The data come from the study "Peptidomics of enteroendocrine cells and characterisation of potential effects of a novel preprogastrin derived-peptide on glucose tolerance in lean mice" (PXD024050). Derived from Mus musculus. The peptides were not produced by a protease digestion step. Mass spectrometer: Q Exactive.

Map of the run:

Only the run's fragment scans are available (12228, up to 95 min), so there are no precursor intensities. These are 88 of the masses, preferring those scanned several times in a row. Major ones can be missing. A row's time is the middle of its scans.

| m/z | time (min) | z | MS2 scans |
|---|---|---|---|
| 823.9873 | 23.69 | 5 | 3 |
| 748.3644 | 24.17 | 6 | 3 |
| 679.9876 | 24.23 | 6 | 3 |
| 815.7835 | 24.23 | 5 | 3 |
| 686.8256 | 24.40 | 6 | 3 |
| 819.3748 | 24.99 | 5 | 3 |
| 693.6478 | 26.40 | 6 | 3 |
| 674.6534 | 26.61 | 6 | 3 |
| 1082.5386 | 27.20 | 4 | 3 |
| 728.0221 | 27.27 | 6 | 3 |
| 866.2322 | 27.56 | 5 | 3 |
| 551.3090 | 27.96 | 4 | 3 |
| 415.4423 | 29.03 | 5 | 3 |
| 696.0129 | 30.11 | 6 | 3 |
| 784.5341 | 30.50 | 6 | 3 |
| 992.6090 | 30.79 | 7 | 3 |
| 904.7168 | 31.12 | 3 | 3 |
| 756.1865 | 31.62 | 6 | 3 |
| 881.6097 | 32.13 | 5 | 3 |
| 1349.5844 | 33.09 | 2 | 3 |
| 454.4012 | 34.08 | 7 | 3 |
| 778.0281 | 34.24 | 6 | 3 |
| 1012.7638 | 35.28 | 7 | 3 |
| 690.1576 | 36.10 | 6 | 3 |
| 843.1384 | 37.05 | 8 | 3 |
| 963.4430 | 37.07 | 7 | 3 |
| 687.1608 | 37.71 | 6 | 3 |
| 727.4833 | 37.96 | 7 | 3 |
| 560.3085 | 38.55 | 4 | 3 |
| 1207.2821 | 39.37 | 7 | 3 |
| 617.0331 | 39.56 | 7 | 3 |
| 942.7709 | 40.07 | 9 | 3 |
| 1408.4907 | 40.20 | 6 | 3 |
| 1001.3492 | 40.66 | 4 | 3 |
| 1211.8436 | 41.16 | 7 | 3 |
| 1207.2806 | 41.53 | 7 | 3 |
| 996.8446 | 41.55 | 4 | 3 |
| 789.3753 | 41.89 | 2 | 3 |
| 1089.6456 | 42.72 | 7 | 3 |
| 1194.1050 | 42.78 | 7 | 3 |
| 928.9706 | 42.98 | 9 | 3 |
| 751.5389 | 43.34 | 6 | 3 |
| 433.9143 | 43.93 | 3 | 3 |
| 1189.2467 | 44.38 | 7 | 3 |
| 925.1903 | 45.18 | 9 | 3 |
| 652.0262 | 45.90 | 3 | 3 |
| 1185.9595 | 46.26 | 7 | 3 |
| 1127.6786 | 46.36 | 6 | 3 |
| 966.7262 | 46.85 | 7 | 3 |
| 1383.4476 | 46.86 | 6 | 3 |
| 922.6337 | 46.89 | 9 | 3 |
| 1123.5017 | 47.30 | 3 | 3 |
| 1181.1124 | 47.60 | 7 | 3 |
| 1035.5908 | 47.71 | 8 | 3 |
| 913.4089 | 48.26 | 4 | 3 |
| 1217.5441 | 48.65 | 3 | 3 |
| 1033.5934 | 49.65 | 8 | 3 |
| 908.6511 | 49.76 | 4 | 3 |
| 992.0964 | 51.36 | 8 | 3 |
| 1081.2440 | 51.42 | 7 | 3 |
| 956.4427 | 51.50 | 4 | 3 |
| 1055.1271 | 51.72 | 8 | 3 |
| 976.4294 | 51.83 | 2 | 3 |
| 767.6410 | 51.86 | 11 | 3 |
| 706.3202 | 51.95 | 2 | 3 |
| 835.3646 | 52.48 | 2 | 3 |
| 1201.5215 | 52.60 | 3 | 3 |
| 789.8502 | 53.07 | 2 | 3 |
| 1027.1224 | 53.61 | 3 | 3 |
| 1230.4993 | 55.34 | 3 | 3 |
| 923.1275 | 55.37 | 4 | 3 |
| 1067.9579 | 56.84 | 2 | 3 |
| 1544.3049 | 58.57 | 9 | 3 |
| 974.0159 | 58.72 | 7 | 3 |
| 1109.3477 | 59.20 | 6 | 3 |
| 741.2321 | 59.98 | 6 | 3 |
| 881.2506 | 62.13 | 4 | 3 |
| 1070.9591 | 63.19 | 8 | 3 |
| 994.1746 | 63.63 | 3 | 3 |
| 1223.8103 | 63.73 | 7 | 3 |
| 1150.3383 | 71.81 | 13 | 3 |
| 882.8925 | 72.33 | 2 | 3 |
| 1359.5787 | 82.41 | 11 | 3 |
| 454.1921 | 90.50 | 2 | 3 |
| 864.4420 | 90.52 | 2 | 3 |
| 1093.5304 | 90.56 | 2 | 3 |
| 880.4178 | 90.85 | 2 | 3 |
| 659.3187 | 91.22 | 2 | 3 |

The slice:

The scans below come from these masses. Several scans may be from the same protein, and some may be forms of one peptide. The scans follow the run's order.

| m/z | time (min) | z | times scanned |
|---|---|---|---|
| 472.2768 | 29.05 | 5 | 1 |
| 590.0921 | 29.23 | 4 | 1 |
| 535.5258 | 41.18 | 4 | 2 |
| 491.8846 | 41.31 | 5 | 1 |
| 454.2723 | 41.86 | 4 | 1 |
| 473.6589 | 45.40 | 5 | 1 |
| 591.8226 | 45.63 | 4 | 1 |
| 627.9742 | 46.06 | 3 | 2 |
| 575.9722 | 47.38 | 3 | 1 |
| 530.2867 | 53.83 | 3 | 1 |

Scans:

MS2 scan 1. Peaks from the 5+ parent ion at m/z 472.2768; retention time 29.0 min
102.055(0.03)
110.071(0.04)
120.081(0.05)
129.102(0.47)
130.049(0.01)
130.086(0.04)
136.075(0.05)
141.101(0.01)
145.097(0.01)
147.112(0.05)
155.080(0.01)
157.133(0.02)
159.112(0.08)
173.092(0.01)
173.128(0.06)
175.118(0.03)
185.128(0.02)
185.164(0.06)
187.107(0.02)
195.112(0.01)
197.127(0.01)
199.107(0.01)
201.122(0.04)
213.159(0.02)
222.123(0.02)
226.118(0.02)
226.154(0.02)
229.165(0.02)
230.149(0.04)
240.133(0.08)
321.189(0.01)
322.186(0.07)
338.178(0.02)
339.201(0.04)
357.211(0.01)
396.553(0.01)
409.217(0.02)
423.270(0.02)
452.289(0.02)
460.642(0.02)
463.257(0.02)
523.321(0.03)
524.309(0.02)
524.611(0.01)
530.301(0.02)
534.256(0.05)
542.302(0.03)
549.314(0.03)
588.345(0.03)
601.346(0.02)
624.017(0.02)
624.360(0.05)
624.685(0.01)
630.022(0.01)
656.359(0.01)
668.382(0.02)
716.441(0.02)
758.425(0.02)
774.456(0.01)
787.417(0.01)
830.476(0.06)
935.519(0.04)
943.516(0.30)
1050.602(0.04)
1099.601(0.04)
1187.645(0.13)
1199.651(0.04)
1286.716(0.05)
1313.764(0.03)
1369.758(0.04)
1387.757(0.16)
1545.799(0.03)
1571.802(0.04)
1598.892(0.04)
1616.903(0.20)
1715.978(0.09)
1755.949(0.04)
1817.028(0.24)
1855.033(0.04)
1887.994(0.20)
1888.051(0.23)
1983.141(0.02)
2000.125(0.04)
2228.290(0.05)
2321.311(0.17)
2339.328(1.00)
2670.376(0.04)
Rank 1: EKVLATVTKTVGGDKNGGTRVVK [0.99]
Protein: Large ribosomal subunit protein eL6 (Rpl6, P47911)
Assigned peaks: 129.10 y1-H2O, 1817.03 y18, 1888.05 y19, 1616.90 y16, 1387.76 y14, 1187.65 y12, 1715.98 y17, 240.13 b2-H2O, 173.13 y3²⁺, 830.48 y8, 624.36 b6-H2O, 1286.72 y13, 147.11 y1, 2228.29 y22, 1369.76 y14-H2O, 1598.89 y16-H2O, 130.09 y1-NH3, 230.15 a2, 339.20 b3-H2O, 1050.60 y21²⁺, 1755.95 b18, 935.52 y19-H2O²⁺, 102.06 a1, 523.32 b5-H2O, 716.44 y7, 463.26 y14³⁺, 1983.14 y20-H2O, 452.29 b4-H2O, 758.43 y15²⁺, 524.31 b5-NH3, 357.21 b3, 630.02 y19³⁺, 396.55 y12³⁺

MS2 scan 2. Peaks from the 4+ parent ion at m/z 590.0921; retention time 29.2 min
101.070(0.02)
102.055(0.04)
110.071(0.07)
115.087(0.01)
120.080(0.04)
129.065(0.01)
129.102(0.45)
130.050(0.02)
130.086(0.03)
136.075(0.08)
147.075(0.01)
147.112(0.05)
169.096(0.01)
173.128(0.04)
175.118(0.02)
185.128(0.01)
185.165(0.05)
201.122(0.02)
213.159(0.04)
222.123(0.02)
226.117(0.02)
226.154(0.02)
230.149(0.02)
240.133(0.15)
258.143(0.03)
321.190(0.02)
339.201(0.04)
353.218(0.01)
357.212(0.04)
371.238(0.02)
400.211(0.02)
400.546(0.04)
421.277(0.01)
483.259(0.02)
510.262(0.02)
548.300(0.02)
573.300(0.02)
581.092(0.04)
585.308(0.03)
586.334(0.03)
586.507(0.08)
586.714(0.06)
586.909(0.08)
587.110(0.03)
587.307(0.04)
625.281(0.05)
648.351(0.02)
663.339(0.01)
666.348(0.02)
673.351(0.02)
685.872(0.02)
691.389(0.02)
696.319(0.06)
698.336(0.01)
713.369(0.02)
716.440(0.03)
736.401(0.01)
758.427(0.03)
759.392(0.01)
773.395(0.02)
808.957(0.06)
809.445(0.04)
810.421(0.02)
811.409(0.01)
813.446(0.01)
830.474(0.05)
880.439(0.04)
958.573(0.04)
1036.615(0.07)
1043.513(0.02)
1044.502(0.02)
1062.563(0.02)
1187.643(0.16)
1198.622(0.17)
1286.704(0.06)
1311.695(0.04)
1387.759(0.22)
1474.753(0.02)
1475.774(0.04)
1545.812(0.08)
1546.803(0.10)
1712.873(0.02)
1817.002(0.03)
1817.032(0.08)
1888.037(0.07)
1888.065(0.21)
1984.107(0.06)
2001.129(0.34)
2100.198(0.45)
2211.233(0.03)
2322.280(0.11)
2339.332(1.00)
Same neutral mass as scan 1, in a different charge state and at about the same time. Recurring here: that scan's y7, y8, y12, y13, y14, y15²⁺, y18 and y19.
Rank 1: EKVLATVTKTVGGDKNGGTRVVK [0.99]
Protein: Large ribosomal subunit protein eL6 (Rpl6, P47911)
Assigned peaks: 2100.20 y21, 129.10 y1-H2O, 2001.13 y20, 1387.76 y14, 1888.07 y19, 1187.64 y12, 240.13 b2-H2O, 1817.03 y18, 1984.11 y20-NH3, 808.96 y16²⁺, 1286.70 y13, 147.11 y1, 830.47 y8, 173.13 y3²⁺, 339.20 b3-H2O, 357.21 b3, 958.57 y9, 102.06 a1, 716.44 y7, 130.09 y1-NH3, 258.14 b2, 2211.23 b22, 758.43 y15²⁺, 230.15 a2, 685.87 y14-NH3²⁺, 691.39 b14-H2O²⁺, 813.45 y8-NH3

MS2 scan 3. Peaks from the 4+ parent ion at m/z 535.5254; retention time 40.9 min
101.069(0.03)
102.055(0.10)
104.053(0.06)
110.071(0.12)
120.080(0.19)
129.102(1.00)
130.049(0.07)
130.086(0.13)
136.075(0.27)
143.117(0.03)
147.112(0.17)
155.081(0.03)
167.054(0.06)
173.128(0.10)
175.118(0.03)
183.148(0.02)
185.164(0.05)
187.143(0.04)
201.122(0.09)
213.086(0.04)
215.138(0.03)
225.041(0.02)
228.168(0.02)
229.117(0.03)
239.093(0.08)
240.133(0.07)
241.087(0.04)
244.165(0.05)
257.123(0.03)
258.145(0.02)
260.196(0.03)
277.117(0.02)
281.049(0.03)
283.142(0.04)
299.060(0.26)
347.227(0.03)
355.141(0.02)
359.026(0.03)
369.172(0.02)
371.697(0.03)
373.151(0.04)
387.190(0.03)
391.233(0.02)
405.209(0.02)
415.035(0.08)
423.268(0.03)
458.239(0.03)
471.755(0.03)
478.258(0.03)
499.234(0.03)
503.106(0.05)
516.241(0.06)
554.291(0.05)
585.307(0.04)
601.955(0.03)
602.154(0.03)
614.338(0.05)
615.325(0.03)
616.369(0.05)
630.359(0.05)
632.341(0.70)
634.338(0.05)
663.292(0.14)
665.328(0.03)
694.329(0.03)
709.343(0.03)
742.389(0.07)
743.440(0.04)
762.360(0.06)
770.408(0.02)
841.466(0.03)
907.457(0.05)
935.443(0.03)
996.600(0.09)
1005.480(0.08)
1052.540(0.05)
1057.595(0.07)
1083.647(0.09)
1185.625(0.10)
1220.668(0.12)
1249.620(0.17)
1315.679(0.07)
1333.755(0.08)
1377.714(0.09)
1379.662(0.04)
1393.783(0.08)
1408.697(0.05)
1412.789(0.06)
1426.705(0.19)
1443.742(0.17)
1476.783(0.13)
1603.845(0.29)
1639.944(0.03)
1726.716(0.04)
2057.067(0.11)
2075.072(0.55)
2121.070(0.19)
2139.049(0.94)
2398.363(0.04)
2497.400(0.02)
Rank 1: [+42.0106]-SEKFEVKDLNM[+15.9949]KPGMSLK [0.98]
Protein: Galectin-2 (Lgals2, Q9CQW5)
Assigned peaks: 129.10 y1-H2O, 632.34 y6, 120.08 imm F, 1443.74 b12-CH4SO, 147.11 y1, 1249.62 y11, 663.29 b5, 130.09 y1-NH3, 1476.78 y13, 102.06 a1, 1185.63 y11-CH4SO, 1377.71 y12, 1005.48 b8, 130.05 b1, 762.36 b6, 1412.79 y13-CH4SO, 516.24 b4-H2O, 104.05 imm M, 373.15 int PGMS, 347.23 y3, 387.19 b3, 260.20 y2, 369.17 b3-H2O, 405.21 int EKF

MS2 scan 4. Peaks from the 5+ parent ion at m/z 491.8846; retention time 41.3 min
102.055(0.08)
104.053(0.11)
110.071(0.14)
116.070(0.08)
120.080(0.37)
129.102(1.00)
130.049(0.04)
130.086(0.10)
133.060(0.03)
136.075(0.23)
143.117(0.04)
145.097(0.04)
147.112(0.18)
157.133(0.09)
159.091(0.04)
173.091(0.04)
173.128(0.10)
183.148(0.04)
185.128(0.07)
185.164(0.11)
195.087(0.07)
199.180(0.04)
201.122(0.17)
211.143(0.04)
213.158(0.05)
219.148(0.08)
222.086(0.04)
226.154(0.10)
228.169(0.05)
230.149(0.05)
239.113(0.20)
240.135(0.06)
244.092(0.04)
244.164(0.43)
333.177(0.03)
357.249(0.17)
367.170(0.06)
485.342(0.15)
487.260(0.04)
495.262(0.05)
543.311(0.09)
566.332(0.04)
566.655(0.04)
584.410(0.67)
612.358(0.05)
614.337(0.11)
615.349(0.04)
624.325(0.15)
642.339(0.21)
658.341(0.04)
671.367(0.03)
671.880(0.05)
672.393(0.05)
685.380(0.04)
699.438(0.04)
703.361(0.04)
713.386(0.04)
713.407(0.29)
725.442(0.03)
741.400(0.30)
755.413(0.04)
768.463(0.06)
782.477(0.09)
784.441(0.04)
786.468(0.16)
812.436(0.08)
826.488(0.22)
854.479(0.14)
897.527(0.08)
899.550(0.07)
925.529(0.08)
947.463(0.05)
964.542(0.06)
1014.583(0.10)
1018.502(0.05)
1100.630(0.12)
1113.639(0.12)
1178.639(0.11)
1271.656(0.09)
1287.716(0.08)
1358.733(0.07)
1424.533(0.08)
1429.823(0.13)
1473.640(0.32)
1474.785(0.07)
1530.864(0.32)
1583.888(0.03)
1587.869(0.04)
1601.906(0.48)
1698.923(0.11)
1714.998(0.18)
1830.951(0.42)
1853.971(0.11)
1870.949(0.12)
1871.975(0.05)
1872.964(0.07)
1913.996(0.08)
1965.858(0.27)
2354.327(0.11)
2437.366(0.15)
Rank 1: THQKFVIATSTKVDISDVKIPK [0.99]
Protein: Large ribosomal subunit protein eL6 (Rpl6, P47911)
Assigned peaks: 129.10 y1-H2O, 584.41 y5, 1601.91 y15, 244.16 y2, 120.08 imm F, 1530.86 y14, 741.40 b6, 713.41 a6, 826.49 a7, 642.34 b5, 239.11 b2, 147.11 y1, 1715.00 y16, 357.25 y3, 201.12 int IS, 786.47 y7, 485.34 y4, 624.33 b5-H2O, 110.07 imm H, 854.48 b7, 1429.82 y13, 1100.63 y20-NH3²⁺, 1113.64 y10, 185.16 int VI-CO, 2354.33 y21, 1853.97 b17-H2O, 614.34 a5, 130.09 y1-NH3, 226.15 y2-H2O, 173.13 int IS-CO, 1014.58 y9, 157.13 int IA-CO, 897.53 a8, 925.53 b8, 185.13 int IA, 1872.96 b17 13C, 899.55 y8, 768.46 y7-H2O, 367.17 b3, 671.88 b12²⁺, 495.26 b4, 213.16 int VI, 228.17 int KV, 1871.98 b17, 230.15 int TK, 173.09 int AT, 699.44 y6, 183.15 int IP-CO, 145.10 int AT-CO, 211.14 int IP, 1583.89 y15-H2O

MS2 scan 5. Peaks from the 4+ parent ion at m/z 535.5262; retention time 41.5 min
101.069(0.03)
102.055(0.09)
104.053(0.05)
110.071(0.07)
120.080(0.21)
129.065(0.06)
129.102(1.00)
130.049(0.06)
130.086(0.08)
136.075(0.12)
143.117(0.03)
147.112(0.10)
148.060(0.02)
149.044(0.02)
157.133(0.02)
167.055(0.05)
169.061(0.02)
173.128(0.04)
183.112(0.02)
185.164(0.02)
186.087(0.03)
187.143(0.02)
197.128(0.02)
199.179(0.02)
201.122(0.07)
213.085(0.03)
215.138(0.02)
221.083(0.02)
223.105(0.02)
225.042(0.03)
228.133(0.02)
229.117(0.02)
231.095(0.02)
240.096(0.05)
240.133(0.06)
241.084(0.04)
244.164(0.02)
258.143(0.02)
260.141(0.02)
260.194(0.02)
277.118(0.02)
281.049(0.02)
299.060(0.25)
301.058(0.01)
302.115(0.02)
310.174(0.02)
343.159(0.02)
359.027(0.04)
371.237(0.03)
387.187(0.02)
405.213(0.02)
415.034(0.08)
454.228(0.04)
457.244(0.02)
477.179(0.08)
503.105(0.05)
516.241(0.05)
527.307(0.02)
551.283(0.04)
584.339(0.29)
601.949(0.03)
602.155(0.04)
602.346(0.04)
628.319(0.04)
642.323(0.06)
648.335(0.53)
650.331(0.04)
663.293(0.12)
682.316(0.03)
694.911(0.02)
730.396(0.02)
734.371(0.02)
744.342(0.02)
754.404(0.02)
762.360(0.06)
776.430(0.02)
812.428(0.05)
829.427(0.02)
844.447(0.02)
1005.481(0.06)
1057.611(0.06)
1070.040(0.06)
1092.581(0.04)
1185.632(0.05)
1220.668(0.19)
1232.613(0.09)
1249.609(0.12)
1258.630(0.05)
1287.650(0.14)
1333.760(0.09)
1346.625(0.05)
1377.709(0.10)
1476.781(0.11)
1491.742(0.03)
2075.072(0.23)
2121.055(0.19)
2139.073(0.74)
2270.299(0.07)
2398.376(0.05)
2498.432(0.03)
The same precursor as scan 3. A modification may sit on another residue here, which would move the fragments between the two sites. Recurring here: scan 3's b5, b6, b8, y1, y2, y11, y12 and y13.
Rank 1: [+42.0106]-SEKFEVKDLNMKPGM[+15.9949]SLK [0.98]
Protein: Galectin-2 (Lgals2, Q9CQW5)
Assigned peaks: 129.10 y1-H2O, 2139.07 precursor, 648.34 y6, 584.34 y6-CH4SO, 120.08 imm F, 1249.61 y11, 663.29 b5, 1476.78 y13, 147.11 y1, 1377.71 y12, 102.06 a1, 1232.61 b10, 130.09 y1-NH3, 1005.48 b8, 762.36 b6, 1070.04 precursor²⁺, 130.05 b1, 516.24 b4-H2O, 104.05 imm M, 1346.63 b11-NH3, 551.28 y5, 241.08 b2-H2O, 1491.74 b12, 776.43 y7, 387.19 b3, 343.16 int DLN, 260.19 y2, 231.10 a2, 405.21 int EKF, 734.37 a6, 302.12 int PGM[+15.9949], 744.34 b6-H2O

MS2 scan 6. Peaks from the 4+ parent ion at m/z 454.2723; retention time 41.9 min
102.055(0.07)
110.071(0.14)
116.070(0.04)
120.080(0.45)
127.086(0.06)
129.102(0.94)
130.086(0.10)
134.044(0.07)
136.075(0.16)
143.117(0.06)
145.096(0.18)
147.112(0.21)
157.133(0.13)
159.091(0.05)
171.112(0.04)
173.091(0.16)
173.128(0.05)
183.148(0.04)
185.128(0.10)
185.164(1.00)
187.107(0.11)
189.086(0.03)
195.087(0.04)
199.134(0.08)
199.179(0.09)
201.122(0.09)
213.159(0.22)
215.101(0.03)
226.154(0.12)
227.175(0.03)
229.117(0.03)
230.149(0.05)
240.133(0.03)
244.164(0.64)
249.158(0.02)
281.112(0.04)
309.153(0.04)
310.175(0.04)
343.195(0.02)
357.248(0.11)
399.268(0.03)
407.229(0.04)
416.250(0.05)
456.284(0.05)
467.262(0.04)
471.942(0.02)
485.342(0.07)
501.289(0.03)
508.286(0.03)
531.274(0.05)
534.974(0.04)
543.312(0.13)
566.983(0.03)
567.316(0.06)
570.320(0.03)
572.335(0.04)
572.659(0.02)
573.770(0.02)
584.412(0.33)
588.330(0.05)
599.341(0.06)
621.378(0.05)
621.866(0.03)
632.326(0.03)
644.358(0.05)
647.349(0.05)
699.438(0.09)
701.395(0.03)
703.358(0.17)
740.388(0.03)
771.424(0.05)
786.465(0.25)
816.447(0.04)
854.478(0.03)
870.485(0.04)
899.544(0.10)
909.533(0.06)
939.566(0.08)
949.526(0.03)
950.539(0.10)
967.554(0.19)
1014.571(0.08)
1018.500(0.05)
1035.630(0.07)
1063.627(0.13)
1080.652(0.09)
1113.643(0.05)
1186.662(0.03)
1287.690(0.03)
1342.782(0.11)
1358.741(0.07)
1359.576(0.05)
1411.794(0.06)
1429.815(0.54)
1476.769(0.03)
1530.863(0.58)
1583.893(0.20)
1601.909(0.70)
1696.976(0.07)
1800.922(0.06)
Compared with scan 4, the neutral mass is about 641.33 Da lighter. Recurring here: scan 4's y6, y7, y8, y9, y10, y13, y14 and y15. Moved by the same mass: that scan's b7 to 213.16 (b2 here).
Rank 1: VIATSTKVDISDVKIPK [0.99]
Protein: Large ribosomal subunit protein eL6 (Rpl6, P47911)
Assigned peaks: 185.16 a2, 129.10 y1-H2O, 1601.91 y15, 244.16 y2, 1530.86 y14, 1429.82 y13, 584.41 y5, 786.47 y7, 213.16 b2, 147.11 y1, 1583.89 y15-H2O, 145.10 int AT-CO, 173.09 int AT, 157.13 int IA-CO, 226.15 y2-H2O, 357.25 y3, 1342.78 y12, 187.11 int VD-CO, 130.09 y1-NH3, 899.54 y8, 185.13 int IA, 201.12 int IS, 699.44 y6, 1014.57 y9, 1696.98 y16-H2O, 485.34 y4, 1411.79 y13-H2O, 1113.64 y10, 621.38 y11²⁺, 173.13 int IS-CO, 230.15 int TK, 416.25 int STKV, 572.34 y16³⁺, 189.09 int TS, 229.12 int DI, 215.10 int VD, 343.20 int KVD

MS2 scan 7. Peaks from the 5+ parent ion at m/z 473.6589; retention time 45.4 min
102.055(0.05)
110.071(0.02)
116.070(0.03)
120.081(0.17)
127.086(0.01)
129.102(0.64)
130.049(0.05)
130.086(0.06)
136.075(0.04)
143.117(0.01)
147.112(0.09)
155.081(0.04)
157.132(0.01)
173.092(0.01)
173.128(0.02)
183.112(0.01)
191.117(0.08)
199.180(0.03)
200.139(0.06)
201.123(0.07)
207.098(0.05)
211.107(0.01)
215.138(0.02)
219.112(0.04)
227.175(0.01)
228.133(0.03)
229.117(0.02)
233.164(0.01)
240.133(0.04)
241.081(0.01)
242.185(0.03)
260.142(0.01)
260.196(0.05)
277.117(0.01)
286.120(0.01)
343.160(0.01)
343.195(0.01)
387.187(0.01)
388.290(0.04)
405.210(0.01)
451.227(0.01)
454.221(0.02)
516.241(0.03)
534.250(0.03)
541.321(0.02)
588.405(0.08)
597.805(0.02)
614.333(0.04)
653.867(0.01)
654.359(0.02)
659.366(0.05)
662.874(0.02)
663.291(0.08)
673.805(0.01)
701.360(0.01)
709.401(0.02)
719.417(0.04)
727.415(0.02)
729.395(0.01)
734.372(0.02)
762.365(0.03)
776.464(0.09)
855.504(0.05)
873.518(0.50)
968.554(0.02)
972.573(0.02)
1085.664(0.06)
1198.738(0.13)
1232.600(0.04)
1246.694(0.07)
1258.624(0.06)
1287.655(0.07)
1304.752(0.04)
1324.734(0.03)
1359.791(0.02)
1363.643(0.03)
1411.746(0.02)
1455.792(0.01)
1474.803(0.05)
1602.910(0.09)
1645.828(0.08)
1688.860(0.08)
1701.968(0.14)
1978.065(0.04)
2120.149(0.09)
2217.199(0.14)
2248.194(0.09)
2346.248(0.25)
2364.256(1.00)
Relative to scan 5, the neutral mass is about 225.18 Da heavier. Shared peaks include that scan's b1, b3, b5, b6, b10, y1 and y2. Moved by the same mass: that scan's y5 to 776.46 (y7 here), y6 to 873.52 (y8 here), y11 to 1474.80 (y13 here), y12 to 1602.91 (y14 here), y13 to 1701.97 (y15 here).
Rank 1: [+42.0106]-SEKFEVKDLNMKPGMSLKIK [0.99]
Protein: Galectin-2 (Lgals2, Q9CQW5)
Assigned peaks: 2364.26 precursor, 129.10 y1-H2O, 873.52 y8, 120.08 imm F, 1701.97 y15, 2217.20 y19-H2O, 1602.91 y14, 147.11 y1, 776.46 y7, 663.29 b5, 1645.83 b14, 588.41 y5, 1246.69 y11, 130.09 y1-NH3, 855.50 y8-H2O, 102.06 a1, 260.20 y2, 1474.80 y13, 130.05 b1, 388.29 y3, 614.33 int PGMSLK, 1232.60 b10, 1978.07 y17, 762.37 b6, 242.19 y2-H2O, 534.25 b4, 1363.64 b11, 516.24 b4-H2O, 1359.79 y12, 734.37 a6, 343.20 int VKD, 241.08 b2-H2O, 387.19 b3, 673.81 b11-NH3²⁺, 405.21 int EKF, 286.12 int PGM, 343.16 int DLN, 729.40 y13-NH3²⁺

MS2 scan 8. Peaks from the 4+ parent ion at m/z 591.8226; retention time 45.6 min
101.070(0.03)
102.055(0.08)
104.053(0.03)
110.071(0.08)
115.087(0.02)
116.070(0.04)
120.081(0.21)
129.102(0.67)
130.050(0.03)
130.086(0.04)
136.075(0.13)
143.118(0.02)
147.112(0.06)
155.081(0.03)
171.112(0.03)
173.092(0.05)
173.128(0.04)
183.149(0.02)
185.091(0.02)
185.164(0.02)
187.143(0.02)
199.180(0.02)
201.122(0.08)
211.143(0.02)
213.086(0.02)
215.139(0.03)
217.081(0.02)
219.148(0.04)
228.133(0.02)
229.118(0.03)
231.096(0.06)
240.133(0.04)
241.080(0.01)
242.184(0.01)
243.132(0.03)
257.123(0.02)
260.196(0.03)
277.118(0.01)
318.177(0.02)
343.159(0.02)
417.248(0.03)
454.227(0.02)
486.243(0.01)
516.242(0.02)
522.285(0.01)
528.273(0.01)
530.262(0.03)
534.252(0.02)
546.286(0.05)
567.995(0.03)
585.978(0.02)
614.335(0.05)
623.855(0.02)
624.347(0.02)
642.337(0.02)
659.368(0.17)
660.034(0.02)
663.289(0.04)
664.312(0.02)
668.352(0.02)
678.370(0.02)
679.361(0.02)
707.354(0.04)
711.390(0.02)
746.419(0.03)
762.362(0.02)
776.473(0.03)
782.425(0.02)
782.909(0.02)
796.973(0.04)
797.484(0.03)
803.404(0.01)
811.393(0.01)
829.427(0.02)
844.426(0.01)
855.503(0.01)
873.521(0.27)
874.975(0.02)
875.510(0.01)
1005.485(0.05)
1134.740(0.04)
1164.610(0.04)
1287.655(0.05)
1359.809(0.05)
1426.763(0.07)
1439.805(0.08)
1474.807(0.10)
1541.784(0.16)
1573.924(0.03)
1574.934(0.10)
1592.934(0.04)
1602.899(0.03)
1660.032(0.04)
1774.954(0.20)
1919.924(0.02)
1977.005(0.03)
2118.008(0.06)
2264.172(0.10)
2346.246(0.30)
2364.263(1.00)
The same neutral mass as scan 7, at another charge and at about the same time. The peaks in common include that scan's b5, b6, y1, y2, y7, y8, y13 and y14.
Rank 1: [+42.0106]-SEKFEVKDLNMKPGMSLKIK [0.99]
Protein: Galectin-2 (Lgals2, Q9CQW5)
Assigned peaks: 2364.26 precursor, 129.10 y1-H2O, 873.52 y8, 120.08 imm F, 1474.81 y13, 102.06 a1, 231.10 a2, 147.11 y1, 614.34 int PGMSLK, 1005.49 b8, 130.09 y1-NH3, 663.29 b5, 130.05 b1, 104.05 imm M, 1602.90 y14, 776.47 y7, 1977.01 b17, 568.00 y15³⁺, 260.20 y2, 534.25 b4, 185.09 b3-H2O²⁺, 762.36 b6, 343.16 int DLN, 623.86 y11²⁺, 660.03 y17³⁺, 516.24 b4-H2O, 241.08 b2-H2O, 242.18 y2-H2O, 855.50 y8-H2O

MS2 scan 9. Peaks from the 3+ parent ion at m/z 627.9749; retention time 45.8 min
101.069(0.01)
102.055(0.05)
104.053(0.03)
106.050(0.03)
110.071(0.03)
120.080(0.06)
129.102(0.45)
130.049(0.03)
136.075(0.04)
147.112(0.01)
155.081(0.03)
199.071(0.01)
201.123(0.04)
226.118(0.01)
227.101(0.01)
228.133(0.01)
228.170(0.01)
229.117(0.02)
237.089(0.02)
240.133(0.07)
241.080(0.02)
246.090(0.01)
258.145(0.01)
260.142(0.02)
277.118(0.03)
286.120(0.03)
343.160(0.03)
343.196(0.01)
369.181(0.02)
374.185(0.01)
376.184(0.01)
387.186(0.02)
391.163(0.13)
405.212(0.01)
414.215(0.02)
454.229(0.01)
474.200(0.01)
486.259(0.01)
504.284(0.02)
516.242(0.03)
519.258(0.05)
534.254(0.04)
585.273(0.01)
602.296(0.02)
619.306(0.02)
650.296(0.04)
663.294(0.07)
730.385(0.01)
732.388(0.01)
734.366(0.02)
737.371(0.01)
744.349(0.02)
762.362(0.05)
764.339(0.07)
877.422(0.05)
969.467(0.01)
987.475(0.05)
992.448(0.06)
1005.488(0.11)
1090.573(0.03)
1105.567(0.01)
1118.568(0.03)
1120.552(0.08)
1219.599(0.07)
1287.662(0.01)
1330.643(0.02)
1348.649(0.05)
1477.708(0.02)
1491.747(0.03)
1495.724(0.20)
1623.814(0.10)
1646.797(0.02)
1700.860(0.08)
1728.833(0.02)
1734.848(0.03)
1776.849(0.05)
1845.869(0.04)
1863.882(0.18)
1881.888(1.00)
Against scan 7, the neutral mass is about 482.36 Da lighter. Recurring here: scan 7's b1, b3, b4, b5 and b6. Shifted by that mass: that scan's y5 to 106.05 (y1 here), y8 to 391.16 (y4 here), y11 to 764.34 (y7 here), y12 to 877.42 (y8 here), y13 to 992.45 (y9 here).
Rank 1: [+42.0106]-SEKFEVKDLNMKPGMS [0.99]
Protein: Galectin-2 (Lgals2, Q9CQW5)
Assigned peaks: 1881.89 precursor, 1495.72 y13, 391.16 y4, 1005.49 b8, 1623.81 y14, 1120.55 y10, 764.34 y7, 663.29 b5, 240.13 int EK-H2O, 1219.60 y11, 120.08 imm F, 992.45 y9, 987.48 b8-H2O, 519.26 y5, 877.42 y8, 762.36 b6, 1776.85 b15, 1348.65 y12, 102.06 a1, 650.30 y6, 201.12 int EV-CO, 534.25 b4, 286.12 int PGM, 1734.85 y15-H2O, 1118.57 b9, 277.12 int FE, 155.08 int PG, 516.24 b4-H2O, 1090.57 a9, 130.05 b1, 343.16 int DLN, 106.05 y1, 104.05 imm M, 1491.75 b12, 1330.64 y12-H2O, 1477.71 y13-H2O, 237.09 y2, 241.08 b2-H2O, 387.19 b3, 414.22 int MKPG, 260.14 int MK, 734.37 a6, 744.35 b6-H2O, 229.12 int EV, 228.13 int LN, 228.17 int VK, 343.20 int VKD, 246.09 int NM, 474.20 int DLNM, 258.15 int EK, 374.19 int NMK, 376.18 int FEV, 737.37 b12-H2O²⁺, 405.21 int EKF

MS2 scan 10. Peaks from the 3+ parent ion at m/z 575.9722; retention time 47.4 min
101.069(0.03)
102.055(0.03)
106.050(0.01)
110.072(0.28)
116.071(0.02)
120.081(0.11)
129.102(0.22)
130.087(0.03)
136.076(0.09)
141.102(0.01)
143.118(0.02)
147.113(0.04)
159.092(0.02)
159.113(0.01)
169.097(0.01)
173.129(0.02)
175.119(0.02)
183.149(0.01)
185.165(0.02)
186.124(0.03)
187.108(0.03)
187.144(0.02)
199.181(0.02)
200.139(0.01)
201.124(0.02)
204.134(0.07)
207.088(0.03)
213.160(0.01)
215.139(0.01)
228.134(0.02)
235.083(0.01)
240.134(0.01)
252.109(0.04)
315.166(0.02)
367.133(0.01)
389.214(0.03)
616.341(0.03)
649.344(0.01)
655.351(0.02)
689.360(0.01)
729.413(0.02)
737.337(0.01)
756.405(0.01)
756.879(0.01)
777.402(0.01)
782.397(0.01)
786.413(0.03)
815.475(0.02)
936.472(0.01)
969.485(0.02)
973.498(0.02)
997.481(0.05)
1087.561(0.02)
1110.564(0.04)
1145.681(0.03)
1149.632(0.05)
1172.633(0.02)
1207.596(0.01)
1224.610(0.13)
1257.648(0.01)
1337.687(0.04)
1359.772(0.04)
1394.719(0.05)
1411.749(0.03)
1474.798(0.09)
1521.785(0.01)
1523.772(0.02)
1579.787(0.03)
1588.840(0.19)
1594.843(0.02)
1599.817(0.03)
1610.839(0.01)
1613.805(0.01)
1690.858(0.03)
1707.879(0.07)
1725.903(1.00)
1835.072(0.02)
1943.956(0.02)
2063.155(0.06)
Rank 1: HNDVDRFLINLGQGK [0.99]
Protein: Galectin-2 (Lgals2, Q9CQW5)
Assigned peaks: 1725.90 precursor, 110.07 imm H, 129.10 y1-H2O, 1588.84 y14, 1224.61 b10, 120.08 imm F, 1474.80 y13, 204.13 y2, 1394.72 b12, 997.48 b8, 1110.56 b9, 147.11 y1, 1359.77 y12, 252.11 b2, 1337.69 b11, 130.09 y1-NH3, 786.41 y14-NH3²⁺, 101.07 imm Q, 389.21 y4, 616.34 y6, 186.12 y2-H2O, 1145.68 y10, 187.11 y2-NH3, 1579.79 b14, 969.49 a8, 315.17 y3-NH3, 729.41 y7, 737.34 b6, 1207.60 b10-NH3, 235.08 b2-NH3, 367.13 b3

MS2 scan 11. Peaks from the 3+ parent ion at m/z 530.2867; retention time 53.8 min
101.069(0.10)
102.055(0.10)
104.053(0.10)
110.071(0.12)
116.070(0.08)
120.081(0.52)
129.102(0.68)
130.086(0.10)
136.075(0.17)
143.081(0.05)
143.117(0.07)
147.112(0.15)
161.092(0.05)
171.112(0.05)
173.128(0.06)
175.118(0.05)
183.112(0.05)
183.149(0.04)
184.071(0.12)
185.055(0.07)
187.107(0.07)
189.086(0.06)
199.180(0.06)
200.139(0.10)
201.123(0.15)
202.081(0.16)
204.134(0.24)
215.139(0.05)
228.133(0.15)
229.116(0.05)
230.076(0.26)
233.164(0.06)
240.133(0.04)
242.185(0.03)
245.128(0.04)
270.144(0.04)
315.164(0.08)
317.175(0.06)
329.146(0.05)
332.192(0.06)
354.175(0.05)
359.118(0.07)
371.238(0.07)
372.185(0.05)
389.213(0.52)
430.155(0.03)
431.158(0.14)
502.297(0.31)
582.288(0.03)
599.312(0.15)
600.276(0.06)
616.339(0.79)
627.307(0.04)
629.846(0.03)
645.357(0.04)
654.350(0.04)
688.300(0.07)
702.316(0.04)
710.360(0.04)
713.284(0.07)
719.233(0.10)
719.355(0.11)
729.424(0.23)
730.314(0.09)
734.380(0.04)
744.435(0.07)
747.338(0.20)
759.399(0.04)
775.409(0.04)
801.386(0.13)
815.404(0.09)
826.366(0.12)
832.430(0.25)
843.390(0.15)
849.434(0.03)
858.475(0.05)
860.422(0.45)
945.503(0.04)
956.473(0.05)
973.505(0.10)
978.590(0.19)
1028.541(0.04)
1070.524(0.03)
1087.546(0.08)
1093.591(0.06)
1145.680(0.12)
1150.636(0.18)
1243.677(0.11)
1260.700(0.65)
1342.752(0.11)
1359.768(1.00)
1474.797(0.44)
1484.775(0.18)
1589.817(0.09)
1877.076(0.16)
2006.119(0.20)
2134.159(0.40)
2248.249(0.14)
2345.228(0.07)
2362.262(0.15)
Against scan 10, this peptide measures about 137.06 Da lighter. The peaks in common include that scan's y1, y2, y4, y6, y7, y10, y12 and y13. Moved by the same mass: scan 10's b3 to 230.08 (b2 here), b6 to 600.28 (b5 here), b8 to 860.42 (b7 here), b9 to 973.51 (b8 here), b10 to 1087.55 (b9 here).
Rank 1: NDVDRFLINLGQGK [0.99]
Protein: Galectin-2 (Lgals2, Q9CQW5)
Assigned peaks: 1359.77 y12, 616.34 y6, 129.10 y1-H2O, 1260.70 y11, 389.21 y4, 120.08 imm F, 860.42 b7, 1474.80 y13, 502.30 y5, 230.08 b2, 832.43 a7, 204.13 y2, 729.42 y7, 747.34 b6, 202.08 a2, 147.11 y1, 228.13 int IN, 843.39 b7-NH3, 599.31 y6-NH3, 1145.68 y10, 1342.75 y12-NH3, 1243.68 y11-NH3, 200.14 int IN-CO, 973.51 b8, 101.07 imm Q, 130.09 y1-NH3, 730.31 b6-NH3, 1087.55 b9, 315.16 y3-NH3, 187.11 y2-NH3, 143.12 int LG-CO, 332.19 y3, 600.28 b5, 956.47 b8-NH3, 372.19 y4-NH3, 329.15 b3, 171.11 int LG, 1070.52 b9-NH3

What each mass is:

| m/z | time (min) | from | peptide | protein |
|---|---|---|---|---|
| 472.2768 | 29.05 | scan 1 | EKVLATVTKTVGGDKNGGTRVVK | Rpl6 |
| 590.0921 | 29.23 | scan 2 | EKVLATVTKTVGGDKNGGTRVVK | Rpl6 |
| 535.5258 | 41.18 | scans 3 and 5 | [+42.0106]-SEKFEVKDLNMKPGM[+15.9949]SLK | Lgals2 |
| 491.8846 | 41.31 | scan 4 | THQKFVIATSTKVDISDVKIPK | Rpl6 |
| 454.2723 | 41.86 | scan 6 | VIATSTKVDISDVKIPK | Rpl6 |
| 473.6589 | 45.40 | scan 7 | [+42.0106]-SEKFEVKDLNMKPGMSLKIK | Lgals2 |
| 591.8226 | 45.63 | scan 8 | [+42.0106]-SEKFEVKDLNMKPGMSLKIK | Lgals2 |
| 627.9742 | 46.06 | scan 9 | [+42.0106]-SEKFEVKDLNMKPGMS | Lgals2 |
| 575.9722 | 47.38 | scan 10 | HNDVDRFLINLGQGK | Lgals2 |
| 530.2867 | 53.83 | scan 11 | NDVDRFLINLGQGK | Lgals2 |

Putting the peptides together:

- Scans 1, 2, 4 and 6: 3 peptides of Large ribosomal subunit protein eL6 (Rpl6, P47911). These scans cover residues 94-116 and 197-218 of its 296 residues.
- Scans 3, 5, 7, 8, 9, 10 and 11: 5 peptides of Galectin-2 (Lgals2, Q9CQW5). These scans cover residues 2-21 and 25-39 of its 130 residues.